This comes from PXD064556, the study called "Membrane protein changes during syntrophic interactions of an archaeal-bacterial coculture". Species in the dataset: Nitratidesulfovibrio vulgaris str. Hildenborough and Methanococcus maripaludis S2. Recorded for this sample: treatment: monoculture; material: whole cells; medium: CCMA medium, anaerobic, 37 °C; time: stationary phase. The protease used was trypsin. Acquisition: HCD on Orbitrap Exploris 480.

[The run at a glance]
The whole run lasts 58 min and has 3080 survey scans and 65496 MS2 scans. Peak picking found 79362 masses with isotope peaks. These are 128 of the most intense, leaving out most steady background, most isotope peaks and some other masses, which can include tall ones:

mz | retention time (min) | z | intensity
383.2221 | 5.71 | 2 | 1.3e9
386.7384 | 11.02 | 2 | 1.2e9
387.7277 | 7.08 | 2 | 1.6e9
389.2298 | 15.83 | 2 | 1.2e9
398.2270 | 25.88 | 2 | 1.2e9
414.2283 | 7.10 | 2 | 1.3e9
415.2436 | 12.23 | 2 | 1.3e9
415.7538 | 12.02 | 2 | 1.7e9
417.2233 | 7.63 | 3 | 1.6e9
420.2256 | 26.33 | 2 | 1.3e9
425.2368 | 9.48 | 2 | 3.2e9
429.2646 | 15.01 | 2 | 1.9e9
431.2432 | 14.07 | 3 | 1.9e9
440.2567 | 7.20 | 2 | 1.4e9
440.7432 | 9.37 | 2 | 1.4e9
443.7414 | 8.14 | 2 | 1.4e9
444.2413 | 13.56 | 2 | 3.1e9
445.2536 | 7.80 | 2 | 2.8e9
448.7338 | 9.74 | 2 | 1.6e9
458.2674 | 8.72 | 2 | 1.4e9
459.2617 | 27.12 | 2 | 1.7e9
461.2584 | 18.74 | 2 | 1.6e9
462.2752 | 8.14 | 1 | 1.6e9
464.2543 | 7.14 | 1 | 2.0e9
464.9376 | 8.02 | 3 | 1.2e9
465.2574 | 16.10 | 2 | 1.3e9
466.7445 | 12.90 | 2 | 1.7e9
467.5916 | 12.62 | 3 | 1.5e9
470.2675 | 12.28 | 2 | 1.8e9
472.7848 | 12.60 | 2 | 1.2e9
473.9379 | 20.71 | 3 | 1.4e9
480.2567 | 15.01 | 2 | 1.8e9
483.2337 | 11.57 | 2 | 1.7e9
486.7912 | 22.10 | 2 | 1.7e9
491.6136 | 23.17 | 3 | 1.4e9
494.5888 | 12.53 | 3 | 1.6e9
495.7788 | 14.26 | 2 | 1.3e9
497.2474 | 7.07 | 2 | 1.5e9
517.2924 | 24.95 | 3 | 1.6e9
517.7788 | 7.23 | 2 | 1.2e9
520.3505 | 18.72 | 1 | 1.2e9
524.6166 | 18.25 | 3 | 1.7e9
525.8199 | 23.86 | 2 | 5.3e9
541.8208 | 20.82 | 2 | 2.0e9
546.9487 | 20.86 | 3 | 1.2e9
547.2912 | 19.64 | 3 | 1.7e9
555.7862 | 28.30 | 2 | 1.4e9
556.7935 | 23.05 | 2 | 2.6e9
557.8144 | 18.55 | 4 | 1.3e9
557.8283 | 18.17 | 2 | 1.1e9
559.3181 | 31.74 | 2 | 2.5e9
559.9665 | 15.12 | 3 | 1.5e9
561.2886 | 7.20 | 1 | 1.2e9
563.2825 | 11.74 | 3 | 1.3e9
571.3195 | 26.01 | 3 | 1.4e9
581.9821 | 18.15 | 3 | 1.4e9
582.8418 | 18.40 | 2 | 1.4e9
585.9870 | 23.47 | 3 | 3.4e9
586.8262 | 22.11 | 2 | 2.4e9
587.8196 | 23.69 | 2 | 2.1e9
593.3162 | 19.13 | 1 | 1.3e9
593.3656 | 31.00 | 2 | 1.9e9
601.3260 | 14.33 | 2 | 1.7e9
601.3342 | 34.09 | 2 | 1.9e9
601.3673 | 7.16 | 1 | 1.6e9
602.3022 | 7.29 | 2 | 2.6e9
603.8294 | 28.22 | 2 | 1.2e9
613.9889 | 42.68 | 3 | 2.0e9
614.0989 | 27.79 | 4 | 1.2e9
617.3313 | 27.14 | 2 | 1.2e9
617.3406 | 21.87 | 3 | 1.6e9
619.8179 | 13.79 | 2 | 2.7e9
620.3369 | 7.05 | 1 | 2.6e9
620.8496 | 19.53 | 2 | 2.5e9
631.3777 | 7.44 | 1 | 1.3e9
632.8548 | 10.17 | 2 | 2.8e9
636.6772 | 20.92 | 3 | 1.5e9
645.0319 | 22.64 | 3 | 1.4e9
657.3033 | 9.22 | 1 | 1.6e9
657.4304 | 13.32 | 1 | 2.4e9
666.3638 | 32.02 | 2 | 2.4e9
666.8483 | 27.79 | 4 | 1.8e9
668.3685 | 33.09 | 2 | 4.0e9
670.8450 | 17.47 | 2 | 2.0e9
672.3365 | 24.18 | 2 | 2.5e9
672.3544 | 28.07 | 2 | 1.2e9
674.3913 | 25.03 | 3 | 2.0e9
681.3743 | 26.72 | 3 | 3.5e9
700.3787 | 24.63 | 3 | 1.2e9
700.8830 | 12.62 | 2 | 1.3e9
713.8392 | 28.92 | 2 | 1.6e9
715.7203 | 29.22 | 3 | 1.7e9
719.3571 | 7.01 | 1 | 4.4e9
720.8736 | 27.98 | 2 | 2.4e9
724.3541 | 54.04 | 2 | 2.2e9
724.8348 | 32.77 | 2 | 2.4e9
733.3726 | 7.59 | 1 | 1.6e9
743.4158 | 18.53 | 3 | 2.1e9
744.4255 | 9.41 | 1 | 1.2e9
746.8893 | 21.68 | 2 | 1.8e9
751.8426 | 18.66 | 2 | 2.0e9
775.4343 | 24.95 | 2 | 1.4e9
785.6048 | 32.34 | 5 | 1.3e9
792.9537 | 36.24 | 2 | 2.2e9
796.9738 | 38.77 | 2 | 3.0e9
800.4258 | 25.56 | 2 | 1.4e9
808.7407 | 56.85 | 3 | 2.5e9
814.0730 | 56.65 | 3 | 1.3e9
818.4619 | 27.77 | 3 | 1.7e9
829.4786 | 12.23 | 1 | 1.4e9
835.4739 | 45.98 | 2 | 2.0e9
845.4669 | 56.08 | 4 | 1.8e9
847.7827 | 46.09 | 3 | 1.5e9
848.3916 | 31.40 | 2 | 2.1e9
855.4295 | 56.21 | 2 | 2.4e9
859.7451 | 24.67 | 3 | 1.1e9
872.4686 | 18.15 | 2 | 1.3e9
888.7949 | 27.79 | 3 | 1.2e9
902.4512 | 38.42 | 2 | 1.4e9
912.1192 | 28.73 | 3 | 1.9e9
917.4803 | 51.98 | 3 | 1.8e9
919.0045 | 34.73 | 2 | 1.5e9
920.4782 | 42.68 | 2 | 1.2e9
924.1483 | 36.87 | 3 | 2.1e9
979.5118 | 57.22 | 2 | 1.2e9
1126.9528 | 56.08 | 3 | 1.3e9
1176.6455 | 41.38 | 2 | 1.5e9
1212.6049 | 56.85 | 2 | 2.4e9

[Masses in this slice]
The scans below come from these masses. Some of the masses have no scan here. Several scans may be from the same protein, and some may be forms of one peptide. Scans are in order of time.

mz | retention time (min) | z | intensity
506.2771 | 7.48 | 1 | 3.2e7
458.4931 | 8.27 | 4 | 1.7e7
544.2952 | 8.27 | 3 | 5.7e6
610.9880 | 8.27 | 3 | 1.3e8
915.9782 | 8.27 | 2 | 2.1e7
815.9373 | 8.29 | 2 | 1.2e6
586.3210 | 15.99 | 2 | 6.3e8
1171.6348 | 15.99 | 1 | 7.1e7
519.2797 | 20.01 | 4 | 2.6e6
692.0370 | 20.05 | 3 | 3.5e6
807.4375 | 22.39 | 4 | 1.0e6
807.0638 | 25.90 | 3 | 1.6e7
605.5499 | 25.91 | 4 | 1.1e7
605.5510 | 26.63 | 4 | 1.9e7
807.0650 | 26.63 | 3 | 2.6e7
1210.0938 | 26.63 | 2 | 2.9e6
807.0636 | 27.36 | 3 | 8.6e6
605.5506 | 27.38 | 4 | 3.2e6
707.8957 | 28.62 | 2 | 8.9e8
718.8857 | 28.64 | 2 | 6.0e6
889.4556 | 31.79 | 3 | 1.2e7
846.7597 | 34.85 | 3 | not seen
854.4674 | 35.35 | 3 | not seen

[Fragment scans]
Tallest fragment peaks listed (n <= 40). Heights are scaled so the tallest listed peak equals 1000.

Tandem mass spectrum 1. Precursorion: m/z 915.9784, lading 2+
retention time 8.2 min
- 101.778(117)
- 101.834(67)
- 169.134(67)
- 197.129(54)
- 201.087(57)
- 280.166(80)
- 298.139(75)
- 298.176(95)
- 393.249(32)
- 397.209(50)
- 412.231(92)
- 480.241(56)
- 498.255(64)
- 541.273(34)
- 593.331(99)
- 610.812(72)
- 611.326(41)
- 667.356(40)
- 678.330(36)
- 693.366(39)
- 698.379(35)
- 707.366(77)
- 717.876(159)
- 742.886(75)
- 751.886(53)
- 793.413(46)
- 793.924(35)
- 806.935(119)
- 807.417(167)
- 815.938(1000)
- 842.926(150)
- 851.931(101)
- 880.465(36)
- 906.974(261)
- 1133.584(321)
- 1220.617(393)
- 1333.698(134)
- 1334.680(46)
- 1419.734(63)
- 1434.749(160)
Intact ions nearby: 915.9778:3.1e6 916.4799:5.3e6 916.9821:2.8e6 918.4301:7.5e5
Peptide: AEPVTISPTTRHEGHAK - secure, 99%
Identified fragments:
815.938 → y15^2
1220.617 → y11
1133.584 → y10
906.974 → p-H2O^2
1434.749 → y13
717.876 → y13^2
842.926 → b16^2
1333.698 → y12
806.935 → y15-H2O^2
593.331 → b6-H2O
298.176 → int(PVT)
412.231 → y4
280.166 → int(PVT-H2O)
298.139 → b3
610.812 → y11^2
169.134 → int(PV-CO)
498.255 → b5
1419.734 → b13
201.087 → b2
480.241 → b5-H2O
197.129 → int(PV)
397.209 → b4
667.356 → y12^2
880.465 → y16^2
678.330 → y6
698.379 → b7
541.273 → y5

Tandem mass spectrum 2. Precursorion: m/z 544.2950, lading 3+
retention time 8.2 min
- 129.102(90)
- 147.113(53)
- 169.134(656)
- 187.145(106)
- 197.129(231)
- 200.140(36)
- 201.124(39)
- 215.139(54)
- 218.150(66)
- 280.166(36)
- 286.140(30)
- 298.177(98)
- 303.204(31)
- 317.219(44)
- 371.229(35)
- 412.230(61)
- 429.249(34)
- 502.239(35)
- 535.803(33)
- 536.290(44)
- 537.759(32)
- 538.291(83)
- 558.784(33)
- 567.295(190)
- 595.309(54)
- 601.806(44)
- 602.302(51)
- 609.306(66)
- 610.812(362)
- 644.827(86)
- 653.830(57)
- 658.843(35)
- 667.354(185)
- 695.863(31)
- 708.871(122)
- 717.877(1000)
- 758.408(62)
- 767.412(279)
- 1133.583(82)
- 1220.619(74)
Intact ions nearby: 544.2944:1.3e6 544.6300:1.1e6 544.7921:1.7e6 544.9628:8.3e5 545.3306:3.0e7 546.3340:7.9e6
Against scan 1, this peptide measures about 200.08 Da lighter. The two peak together, so the shorter may have broken off the longer in the ion source. Shared peaks include that scan's y4, y10, y11, y11^2, y12^2 and y13^2. Shifted by that mass: that scan's b4 to 197.129 (b2 here), b5 to 298.177 (b3 here).
Peptide: PVTISPTTRHEGHAK - secure, 99%
Identified fragments:
717.877 → y13^2
169.134 → a2
610.812 → y11^2
767.412 → y14^2
197.129 → b2
567.295 → y10^2
667.354 → y12^2
708.871 → y13-H2O^2
187.145 → int(TI-CO)
298.177 → b3
129.102 → y1-H2O
538.291 → p-H2O^3
1133.583 → y10
1220.619 → y11
218.150 → y2
758.408 → y14-H2O^2
412.230 → y4
215.139 → int(TI)
147.113 → y1
602.302 → y11-NH3^2
201.124 → y2-NH3
280.166 → b3-H2O
200.140 → y2-H2O
658.843 → y12-NH3^2
558.784 → y10-NH3^2
286.140 → int(SPT)

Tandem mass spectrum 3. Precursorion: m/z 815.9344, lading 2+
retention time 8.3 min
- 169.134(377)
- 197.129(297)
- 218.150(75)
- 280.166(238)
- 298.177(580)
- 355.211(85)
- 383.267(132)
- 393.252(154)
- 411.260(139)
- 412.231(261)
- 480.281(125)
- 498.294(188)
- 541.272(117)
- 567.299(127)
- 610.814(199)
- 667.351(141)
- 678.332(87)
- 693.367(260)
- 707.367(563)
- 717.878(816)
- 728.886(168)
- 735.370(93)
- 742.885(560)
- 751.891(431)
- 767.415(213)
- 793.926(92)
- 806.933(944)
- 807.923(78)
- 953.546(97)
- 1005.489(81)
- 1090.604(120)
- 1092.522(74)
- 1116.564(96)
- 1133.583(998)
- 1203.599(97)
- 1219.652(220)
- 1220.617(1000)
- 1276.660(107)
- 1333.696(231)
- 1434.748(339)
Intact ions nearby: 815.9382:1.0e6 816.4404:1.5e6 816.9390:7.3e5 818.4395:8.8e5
Same neutral mass as scan 2, at another charge and at about the same time. The peaks in common include scan 2's y4, y10, y10^2, y11, y11^2, y12^2, y13^2 and y14^2.
Peptide: PVTISPTTRHEGHAK - secure, 99%
Identified fragments:
1220.617 → y11
1133.583 → y10
806.933 → p-H2O^2
717.878 → y13^2
298.177 → b3
707.367 → b13^2
742.885 → b14^2
169.134 → a2
1434.748 → y13
197.129 → b2
412.231 → y4
280.166 → b3-H2O
1333.696 → y12
1219.652 → b11
767.415 → y14^2
610.814 → y11^2
498.294 → b5
393.252 → b4-H2O
667.351 → y12^2
411.260 → b4
383.267 → a4
567.299 → y10^2
480.281 → b5-H2O
1090.604 → b10
541.272 → y5
1276.660 → b12
953.546 → b9
1203.599 → y11-NH3
1116.564 → y10-NH3
678.332 → y6
355.211 → y3
218.150 → y2

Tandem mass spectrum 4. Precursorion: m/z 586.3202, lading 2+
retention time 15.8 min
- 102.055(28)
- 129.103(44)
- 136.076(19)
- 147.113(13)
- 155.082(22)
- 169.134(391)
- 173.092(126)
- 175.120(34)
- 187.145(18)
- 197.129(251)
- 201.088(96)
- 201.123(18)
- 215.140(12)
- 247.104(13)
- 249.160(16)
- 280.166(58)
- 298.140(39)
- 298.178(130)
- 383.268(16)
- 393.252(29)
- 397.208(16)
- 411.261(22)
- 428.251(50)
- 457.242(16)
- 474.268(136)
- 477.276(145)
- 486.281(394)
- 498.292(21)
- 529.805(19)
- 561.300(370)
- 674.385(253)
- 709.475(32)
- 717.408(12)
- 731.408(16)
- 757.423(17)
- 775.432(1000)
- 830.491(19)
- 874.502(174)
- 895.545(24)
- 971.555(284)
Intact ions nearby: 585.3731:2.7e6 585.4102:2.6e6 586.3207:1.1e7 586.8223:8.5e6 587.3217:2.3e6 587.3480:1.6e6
Against scan 1, the neutral mass is about 659.32 Da lighter. The peaks in common include scan 1's b2, b3 and b4. Moved by the same mass, divided by the ion's charge: scan 1's y10 to 474.268 (y4 here), y11 to 561.300 (y5 here), y12 to 674.385 (y6 here), y13 to 775.432 (y7 here), y15^2 to 486.281 (y9^2 here).
Peptide: AEPVTISPTTR - secure, 99%
Identified fragments:
775.432 → y7
486.281 → y9^2
169.134 → int(PV-CO)
561.300 → y5
971.555 → y9
674.385 → y6
197.129 → int(PV)
874.502 → y8
477.276 → y9-H2O^2
474.268 → y4
298.178 → int(PVT)
173.092 → a2
201.088 → b2
280.166 → int(PVT-H2O)
298.140 → b3
175.120 → y1
102.055 → imm(E)
411.261 → int(PVTI)
498.292 → int(PVTIS)
201.123 → int(VT)
187.145 → int(TI-CO)
757.423 → y7-H2O
457.242 → y4-NH3
397.208 → b4
215.140 → int(TI)

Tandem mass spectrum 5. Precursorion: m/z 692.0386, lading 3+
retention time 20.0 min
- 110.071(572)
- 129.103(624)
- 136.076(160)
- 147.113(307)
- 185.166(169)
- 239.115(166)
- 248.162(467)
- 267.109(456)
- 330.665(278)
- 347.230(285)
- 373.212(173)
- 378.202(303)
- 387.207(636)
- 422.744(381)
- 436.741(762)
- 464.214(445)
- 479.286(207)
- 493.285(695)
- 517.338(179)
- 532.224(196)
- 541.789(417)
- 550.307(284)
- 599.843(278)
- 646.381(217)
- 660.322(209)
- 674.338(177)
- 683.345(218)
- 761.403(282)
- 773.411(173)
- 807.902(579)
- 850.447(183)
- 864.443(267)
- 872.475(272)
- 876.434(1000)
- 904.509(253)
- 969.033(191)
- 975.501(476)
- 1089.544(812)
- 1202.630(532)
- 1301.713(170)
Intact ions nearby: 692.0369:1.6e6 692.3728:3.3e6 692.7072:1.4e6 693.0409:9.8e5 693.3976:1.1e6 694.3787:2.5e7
Peptide: HEGHAKLVLNVDDEGIVTK - secure, 99%
Identified fragments:
876.434 → y8
1089.544 → y10
436.741 → b8^2
493.285 → b9^2
387.207 → b7^2
129.103 → y1-H2O
807.902 → b15^2
110.071 → imm(H)
1202.630 → y11
975.501 → y9
248.162 → y2
267.109 → b2
541.789 → b10-NH3^2
147.113 → y1
378.202 → b7-H2O^2
347.230 → y3
550.307 → b10^2
761.403 → y7
330.665 → b6^2
599.843 → b11^2
872.475 → b8
864.443 → b16^2
904.509 → y17^2
646.381 → y6
660.322 → b6
532.224 → b5
969.033 → y18^2
517.338 → y5
773.411 → b7
1301.713 → y12
239.115 → a2

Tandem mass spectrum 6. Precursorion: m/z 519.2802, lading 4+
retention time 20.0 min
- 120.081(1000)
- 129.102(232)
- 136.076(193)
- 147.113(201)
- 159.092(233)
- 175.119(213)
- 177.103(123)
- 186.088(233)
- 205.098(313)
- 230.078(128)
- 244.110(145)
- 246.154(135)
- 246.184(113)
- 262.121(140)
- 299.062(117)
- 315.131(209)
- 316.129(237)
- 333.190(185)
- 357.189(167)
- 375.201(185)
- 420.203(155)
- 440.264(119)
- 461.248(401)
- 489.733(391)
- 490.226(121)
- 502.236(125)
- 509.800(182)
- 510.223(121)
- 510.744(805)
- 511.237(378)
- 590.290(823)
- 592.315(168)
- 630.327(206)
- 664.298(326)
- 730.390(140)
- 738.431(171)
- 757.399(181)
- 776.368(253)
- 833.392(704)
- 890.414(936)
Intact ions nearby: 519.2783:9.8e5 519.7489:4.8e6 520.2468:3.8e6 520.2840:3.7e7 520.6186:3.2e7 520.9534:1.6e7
Peptide: HEGHAKLVLNVDDEGIVTK - uncertain, 60%
Identified fragments:
129.102 → y1-H2O
147.113 → y1

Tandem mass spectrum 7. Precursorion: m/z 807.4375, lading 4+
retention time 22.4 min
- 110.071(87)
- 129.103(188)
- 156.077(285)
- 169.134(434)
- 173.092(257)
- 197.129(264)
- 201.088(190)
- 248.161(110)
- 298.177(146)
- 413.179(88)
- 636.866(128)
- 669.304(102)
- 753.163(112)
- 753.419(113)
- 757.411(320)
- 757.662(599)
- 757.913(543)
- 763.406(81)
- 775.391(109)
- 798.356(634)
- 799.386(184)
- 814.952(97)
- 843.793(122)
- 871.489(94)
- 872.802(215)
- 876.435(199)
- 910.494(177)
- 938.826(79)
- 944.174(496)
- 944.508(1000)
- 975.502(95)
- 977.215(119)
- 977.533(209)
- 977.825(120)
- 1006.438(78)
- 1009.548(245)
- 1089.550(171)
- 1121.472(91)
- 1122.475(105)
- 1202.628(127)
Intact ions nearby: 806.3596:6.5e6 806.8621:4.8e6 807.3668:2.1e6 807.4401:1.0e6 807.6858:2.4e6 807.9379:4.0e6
Compared with scan 5, the neutral mass is about 1152.63 Da heavier. Recurring here: that scan's y2, y8, y9, y10 and y11.
Peptide: AEPVTISPTTRHEGHAKLVLNVDDEGIVTK - probable, 90%
Identified fragments:
944.508 → y26^3 iso1
757.662 → y28^4 iso1
757.913 → y28^4 iso2
944.174 → y26^3
757.411 → y28^4
173.092 → a2
1009.548 → y28^3
872.802 → y24^3
876.435 → y8
201.088 → b2
129.103 → y1-H2O
910.494 → y25^3
1089.550 → y10
298.177 → int(PVT)
1202.628 → y11
843.793 → y23^3
977.215 → y27^3
248.161 → y2
975.502 → y9
110.071 → imm(H)

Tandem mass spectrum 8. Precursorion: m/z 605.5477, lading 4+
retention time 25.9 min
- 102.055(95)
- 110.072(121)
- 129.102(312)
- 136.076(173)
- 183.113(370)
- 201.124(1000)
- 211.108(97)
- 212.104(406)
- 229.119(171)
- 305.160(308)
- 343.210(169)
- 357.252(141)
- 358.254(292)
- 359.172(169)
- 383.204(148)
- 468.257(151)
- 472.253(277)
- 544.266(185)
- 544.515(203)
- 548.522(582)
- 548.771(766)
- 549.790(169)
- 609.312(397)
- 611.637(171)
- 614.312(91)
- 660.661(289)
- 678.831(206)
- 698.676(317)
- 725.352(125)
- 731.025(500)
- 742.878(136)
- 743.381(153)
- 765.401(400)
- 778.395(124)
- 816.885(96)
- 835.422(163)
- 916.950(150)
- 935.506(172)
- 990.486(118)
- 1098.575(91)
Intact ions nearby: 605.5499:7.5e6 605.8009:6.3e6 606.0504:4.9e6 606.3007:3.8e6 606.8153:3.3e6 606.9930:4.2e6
Peptide: EVPNFYNAKEEYGIGVHEAPR - secure, 99%
Identified fragments:
201.124 → a2
548.771 → y19^4 iso1
548.522 → y19^4
731.025 → y19^3
212.104 → int(PN)
765.401 → y7
609.312 → y5
698.676 → y18^3
305.160 → y5^2
660.661 → y17^3
472.253 → y4
678.831 → y12^2
136.076 → imm(Y)
935.506 → y9
229.119 → b2
611.637 → y16^3
549.790 → y10^2
343.210 → y3
359.172 → int(PNF)
835.422 → y15^2
743.381 → y13^2 iso1
468.257 → y9^2
916.950 → y16^2
383.204 → y7^2
742.878 → y13^2
778.395 → y14^2
110.072 → imm(H)
990.486 → y17^2
211.108 → b2-H2O
102.055 → a1
1098.575 → y10
614.312 → y11^2

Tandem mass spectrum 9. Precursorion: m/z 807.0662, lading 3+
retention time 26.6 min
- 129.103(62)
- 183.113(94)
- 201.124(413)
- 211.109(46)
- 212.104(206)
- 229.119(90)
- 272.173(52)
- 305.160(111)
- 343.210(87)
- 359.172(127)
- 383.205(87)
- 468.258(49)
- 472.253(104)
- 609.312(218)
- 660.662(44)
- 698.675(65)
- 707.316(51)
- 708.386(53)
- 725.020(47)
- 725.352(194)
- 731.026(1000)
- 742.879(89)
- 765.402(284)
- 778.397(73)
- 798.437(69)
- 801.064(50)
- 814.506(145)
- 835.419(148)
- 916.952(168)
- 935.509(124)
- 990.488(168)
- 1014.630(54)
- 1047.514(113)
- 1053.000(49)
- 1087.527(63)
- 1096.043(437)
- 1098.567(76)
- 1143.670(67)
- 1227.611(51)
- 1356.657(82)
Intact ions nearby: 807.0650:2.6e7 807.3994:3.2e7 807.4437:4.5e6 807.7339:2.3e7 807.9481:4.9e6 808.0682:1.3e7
Same neutral mass as scan 8, in a different charge state. The peaks in common include that scan's y10, y13^2, y14^2, y15^2, y16^2, y17^2, y18^3 and y19^3.
Peptide: EVPNFYNAKEEYGIGVHEAPR - secure, 99%
Identified fragments:
731.026 → y19^3
1096.043 → y19^2
201.124 → a2
765.402 → y7
609.312 → y5
212.104 → int(PN)
990.488 → y17^2
916.952 → y16^2
835.419 → y15^2
359.172 → int(PNF)
935.509 → y9
1047.514 → y18^2
305.160 → y5^2
472.253 → y4
229.119 → b2
742.879 → y13^2
343.210 → y3
383.205 → y7^2
1356.657 → y12
1098.567 → y10
778.397 → y14^2
698.675 → y18^3
1087.527 → y19-NH3^2
708.386 → y6
272.173 → y2
1227.611 → y11
707.316 → int(PNFYNA)
801.064 → p-H2O^3
468.258 → y9^2
211.109 → b2-H2O

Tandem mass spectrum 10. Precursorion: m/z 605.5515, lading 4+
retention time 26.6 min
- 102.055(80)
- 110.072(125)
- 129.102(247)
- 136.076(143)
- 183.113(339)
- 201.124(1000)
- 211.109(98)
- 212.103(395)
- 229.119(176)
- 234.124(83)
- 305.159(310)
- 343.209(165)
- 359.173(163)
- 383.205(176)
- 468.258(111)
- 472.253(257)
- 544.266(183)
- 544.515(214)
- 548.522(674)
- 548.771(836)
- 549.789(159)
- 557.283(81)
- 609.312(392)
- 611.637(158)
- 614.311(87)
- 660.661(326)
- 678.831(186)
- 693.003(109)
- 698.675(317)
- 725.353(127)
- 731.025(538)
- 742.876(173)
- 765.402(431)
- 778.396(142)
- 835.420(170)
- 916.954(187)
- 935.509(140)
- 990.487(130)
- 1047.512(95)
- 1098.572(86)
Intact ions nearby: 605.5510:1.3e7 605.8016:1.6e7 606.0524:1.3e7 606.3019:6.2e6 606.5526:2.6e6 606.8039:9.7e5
Same neutral mass as scan 9, in a different charge state and at about the same time. Shared peaks include that scan's y13^2, y14^2, y15^2, y16^2, y17^2, y18^2, y18^3 and y19^3.
Peptide: EVPNFYNAKEEYGIGVHEAPR - secure, 99%
Identified fragments:
201.124 → a2
548.771 → y19^4 iso1
548.522 → y19^4
731.025 → y19^3
765.402 → y7
212.103 → int(PN)
609.312 → y5
660.661 → y17^3
698.675 → y18^3
305.159 → y5^2
472.253 → y4
916.954 → y16^2
678.831 → y12^2
383.205 → y7^2
229.119 → b2
742.876 → y13^2
835.420 → y15^2
343.209 → y3
359.173 → int(PNF)
549.789 → y10^2
611.637 → y16^3
136.076 → imm(Y)
778.396 → y14^2
935.509 → y9
990.487 → y17^2
110.072 → imm(H)
468.258 → y9^2
211.109 → b2-H2O
1047.512 → y18^2
614.311 → y11^2
1098.572 → y10
557.283 → y15^3
102.055 → a1

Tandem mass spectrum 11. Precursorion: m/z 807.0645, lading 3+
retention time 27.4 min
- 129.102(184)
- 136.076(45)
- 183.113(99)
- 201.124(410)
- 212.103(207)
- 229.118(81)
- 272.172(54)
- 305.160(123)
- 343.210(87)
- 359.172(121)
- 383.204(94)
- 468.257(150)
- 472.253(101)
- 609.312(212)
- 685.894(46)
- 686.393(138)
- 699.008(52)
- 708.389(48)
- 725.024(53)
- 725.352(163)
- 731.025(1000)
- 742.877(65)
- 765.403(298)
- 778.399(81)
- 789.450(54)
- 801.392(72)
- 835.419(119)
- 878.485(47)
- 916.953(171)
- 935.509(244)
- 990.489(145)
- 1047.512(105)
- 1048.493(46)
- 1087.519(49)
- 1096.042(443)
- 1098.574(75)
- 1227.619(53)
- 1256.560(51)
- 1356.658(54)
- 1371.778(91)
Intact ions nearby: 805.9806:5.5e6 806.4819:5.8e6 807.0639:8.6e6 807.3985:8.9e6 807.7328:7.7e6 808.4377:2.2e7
The same precursor as scan 9. Shared peaks include that scan's y13^2, y14^2, y15^2, y16^2, y17^2, y18^2, y19^2 and y19^3.
Peptide: EVPNFYNAKEEYGIGVHEAPR - secure, 99%
Identified fragments:
731.025 → y19^3
1096.042 → y19^2
201.124 → a2
765.403 → y7
935.509 → y9
609.312 → y5
212.103 → int(PN)
916.953 → y16^2
468.257 → y9^2
990.489 → y17^2
305.160 → y5^2
359.172 → int(PNF)
835.419 → y15^2
1047.512 → y18^2
472.253 → y4
383.204 → y7^2
343.210 → y3
778.399 → y14^2
229.118 → b2
1098.574 → y10
801.392 → p-NH3^3
742.877 → y13^2
272.172 → y2
1356.658 → y12
1227.619 → y11
1087.519 → y19-NH3^2
878.485 → y8
136.076 → imm(Y)

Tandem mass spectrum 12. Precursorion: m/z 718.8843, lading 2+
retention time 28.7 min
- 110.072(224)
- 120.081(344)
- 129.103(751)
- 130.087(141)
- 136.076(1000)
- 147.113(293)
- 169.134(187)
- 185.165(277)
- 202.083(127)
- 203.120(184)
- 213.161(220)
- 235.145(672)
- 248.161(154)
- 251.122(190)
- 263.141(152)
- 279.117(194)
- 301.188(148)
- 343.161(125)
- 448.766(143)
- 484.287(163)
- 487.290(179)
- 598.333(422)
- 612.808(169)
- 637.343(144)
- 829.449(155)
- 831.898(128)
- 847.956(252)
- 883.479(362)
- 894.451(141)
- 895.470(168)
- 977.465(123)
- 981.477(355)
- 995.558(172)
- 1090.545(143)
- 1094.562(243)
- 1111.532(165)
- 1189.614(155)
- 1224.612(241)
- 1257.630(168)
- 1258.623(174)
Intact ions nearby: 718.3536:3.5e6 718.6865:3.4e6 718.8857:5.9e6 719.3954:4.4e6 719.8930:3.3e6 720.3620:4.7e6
Peptide: LVLNVDDEGIVTK with a sodium ion in place of a proton (+21.982 Da) (unlocalised) - probable, 90%
Identified fragments:
129.103 → y1-H2O
147.113 → y1
185.165 → a2
1224.612 → y11
213.161 → b2
612.808 → y11^2
1111.532 → y10
1189.614 → b11
248.161 → y2
1090.545 → b10
130.087 → y1-NH3
977.465 → b9

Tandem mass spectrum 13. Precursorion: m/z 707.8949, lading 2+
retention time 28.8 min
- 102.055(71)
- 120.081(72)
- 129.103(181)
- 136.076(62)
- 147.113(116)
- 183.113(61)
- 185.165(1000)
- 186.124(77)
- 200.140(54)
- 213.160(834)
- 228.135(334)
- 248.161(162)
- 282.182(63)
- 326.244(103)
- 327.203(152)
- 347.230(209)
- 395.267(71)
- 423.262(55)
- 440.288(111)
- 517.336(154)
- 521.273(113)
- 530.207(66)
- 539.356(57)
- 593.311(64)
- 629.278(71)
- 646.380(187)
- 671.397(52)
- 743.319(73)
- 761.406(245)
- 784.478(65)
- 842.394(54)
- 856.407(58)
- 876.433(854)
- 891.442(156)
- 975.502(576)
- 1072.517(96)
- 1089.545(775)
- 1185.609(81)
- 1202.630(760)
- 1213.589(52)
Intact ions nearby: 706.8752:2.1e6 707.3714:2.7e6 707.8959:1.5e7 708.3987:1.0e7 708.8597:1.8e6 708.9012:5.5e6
Relative to scan 12, this peptide measures about 21.98 Da lighter. Shared peaks include that scan's b2, y1 and y2. Moved by the same mass: that scan's y10 to 1089.545, y11 to 1202.630.
Peptide: LVLNVDDEGIVTK - secure, 99%
Identified fragments:
185.165 → a2
876.433 → y8
213.160 → b2
1089.545 → y10
1202.630 → y11
975.502 → y9
228.135 → int(LN)
761.406 → y7
347.230 → y3
646.380 → y6
129.103 → y1-H2O
248.161 → y2
517.336 → y5
327.203 → int(VLN)
147.113 → y1
440.288 → b4
326.244 → b3
1072.517 → y10-NH3
1185.609 → y11-NH3
102.055 → imm(E)
593.311 → y11-NH3^2
539.356 → b5
423.262 → b4-NH3
200.140 → int(LN-CO)

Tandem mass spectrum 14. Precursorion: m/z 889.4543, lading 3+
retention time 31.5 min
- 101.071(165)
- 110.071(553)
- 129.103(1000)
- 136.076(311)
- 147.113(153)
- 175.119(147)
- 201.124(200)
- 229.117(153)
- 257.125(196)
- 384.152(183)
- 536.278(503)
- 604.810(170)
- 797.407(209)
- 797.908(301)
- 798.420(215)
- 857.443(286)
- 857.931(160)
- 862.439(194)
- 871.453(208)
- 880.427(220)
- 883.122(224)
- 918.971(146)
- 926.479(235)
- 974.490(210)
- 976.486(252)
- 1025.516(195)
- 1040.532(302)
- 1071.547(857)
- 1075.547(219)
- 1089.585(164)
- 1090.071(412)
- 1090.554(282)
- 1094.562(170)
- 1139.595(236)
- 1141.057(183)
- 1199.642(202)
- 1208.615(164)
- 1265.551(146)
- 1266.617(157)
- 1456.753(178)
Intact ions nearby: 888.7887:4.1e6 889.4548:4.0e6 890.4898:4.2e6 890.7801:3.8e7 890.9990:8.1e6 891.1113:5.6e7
Peptide: KAGQM[Oxidation]VVDVTGGEGIHPPNLMVGGMR - uncertain, 60%
Identified fragments:
1071.547 → y10
110.071 → imm(H)
536.278 → y10^2
926.479 → b9-H2O
974.490 → y9
257.125 → int(AGQ)
604.810 → y11^2
101.071 → imm(Q)
1208.615 → y11
175.119 → y1

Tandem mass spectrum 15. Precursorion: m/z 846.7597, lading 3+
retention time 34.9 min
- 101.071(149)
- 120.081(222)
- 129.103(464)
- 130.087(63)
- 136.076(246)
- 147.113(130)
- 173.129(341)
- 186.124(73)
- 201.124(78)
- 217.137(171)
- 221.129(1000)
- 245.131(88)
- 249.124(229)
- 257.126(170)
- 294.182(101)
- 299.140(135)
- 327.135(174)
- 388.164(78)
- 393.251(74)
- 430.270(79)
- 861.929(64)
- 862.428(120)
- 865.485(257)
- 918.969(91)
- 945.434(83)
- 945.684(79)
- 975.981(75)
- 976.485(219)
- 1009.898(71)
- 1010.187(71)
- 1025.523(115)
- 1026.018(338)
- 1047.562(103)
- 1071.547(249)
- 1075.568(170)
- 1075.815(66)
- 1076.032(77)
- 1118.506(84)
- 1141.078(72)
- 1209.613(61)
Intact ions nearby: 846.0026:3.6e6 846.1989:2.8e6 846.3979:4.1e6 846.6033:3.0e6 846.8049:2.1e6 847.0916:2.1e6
Peptide: AGQM[Oxidation]VVDVTGGEGIHPPNLMVGGMR - outside chance, 35% or AGQMVVDVTGGEGIHPPNLM[Oxidation]VGGMR - outside chance, 10% or AGQMVVDVTGGEGIHPPNLMVGGM[Oxidation]R - outside chance, 5%
Same sequence; the site is what is uncertain.
Identified fragments (first sequence):
1071.547 → y10
257.126 → b3
101.071 → a2
862.428 → y17^2 iso1
861.929 → y17^2

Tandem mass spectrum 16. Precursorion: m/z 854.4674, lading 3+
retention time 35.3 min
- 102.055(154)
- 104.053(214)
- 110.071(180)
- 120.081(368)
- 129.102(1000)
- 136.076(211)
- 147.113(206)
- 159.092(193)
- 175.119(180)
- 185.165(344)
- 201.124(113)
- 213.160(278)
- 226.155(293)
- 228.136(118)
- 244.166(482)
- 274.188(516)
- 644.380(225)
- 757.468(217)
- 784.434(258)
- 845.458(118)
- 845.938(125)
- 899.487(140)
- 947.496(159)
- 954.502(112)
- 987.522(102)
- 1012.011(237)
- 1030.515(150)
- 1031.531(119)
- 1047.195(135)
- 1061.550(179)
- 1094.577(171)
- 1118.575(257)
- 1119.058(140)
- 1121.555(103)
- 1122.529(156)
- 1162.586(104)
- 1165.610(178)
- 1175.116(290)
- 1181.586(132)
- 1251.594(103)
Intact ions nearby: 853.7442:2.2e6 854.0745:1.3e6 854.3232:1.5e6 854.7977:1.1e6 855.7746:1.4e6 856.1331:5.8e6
Peptide: LVLNVDDEGIVTKAFYPNTTPVR - probable, 90%
Identified fragments:
274.188 → y2
120.081 → imm(F)
185.165 → a2
1175.116 → y21^2
213.160 → b2
784.434 → y7
1118.575 → y20^2
1012.011 → y18^2
136.076 → imm(Y)
175.119 → y1
1061.550 → y19^2
1165.610 → y10
1094.577 → y9
947.496 → y8
102.055 → imm(E)
228.136 → y4-NH3^2
201.124 → int(VT)
954.502 → y17^2

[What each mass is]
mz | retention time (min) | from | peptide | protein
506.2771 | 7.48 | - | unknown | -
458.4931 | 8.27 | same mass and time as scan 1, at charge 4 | AEPVTISPTTRHEGHAK | fruA
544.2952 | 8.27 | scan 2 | PVTISPTTRHEGHAK | fruA
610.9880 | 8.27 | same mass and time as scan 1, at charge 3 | AEPVTISPTTRHEGHAK | fruA
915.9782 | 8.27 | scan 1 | AEPVTISPTTRHEGHAK | fruA
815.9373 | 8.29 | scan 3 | PVTISPTTRHEGHAK | fruA
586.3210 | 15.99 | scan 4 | AEPVTISPTTR | fruA
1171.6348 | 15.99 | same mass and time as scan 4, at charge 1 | AEPVTISPTTR | fruA
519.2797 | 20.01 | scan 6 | HEGHAKLVLNVDDEGIVTK (uncertain) | fruA, if the peptide is right
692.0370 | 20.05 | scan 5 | HEGHAKLVLNVDDEGIVTK | fruA
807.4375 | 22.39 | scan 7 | AEPVTISPTTRHEGHAKLVLNVDDEGIVTK | fruA
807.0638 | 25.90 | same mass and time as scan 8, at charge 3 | EVPNFYNAKEEYGIGVHEAPR | a variant or close relative of fruA
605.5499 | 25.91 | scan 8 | EVPNFYNAKEEYGIGVHEAPR | a variant or close relative of fruA
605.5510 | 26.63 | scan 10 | EVPNFYNAKEEYGIGVHEAPR | a variant or close relative of fruA
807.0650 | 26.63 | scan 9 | EVPNFYNAKEEYGIGVHEAPR | a variant or close relative of fruA
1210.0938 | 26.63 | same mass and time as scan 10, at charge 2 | EVPNFYNAKEEYGIGVHEAPR | a variant or close relative of fruA
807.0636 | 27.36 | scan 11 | EVPNFYNAKEEYGIGVHEAPR | a variant or close relative of fruA
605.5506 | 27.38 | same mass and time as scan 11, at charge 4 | EVPNFYNAKEEYGIGVHEAPR | a variant or close relative of fruA
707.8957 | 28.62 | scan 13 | LVLNVDDEGIVTK | fruA
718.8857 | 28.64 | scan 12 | LVLNVDDEGIVTK plus a sodium ion in place of a proton (+21.982 Da), site not determined | fruA
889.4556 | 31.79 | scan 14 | KAGQM[Oxidation]VVDVTGGEGIHPPNLMVGGMR (uncertain) | a variant or close relative of fruA, if the peptide is right
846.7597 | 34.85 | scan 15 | AGQM[Oxidation]VVDVTGGEGIHPPNLMVGGMR (only a guess) | a variant or close relative of fruA, if the peptide is right
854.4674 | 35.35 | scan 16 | LVLNVDDEGIVTKAFYPNTTPVR | fruA

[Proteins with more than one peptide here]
- Scans 1, 2, 3, 4, 5, 7, 8, 9, 10, 11, 12, 13 and 16: 8 peptides of Coenzyme F420 hydrogenase subunit alpha (fruA, Q6LXG9) or of its close relatives. Scans 6, 14 and 15 may belong here too.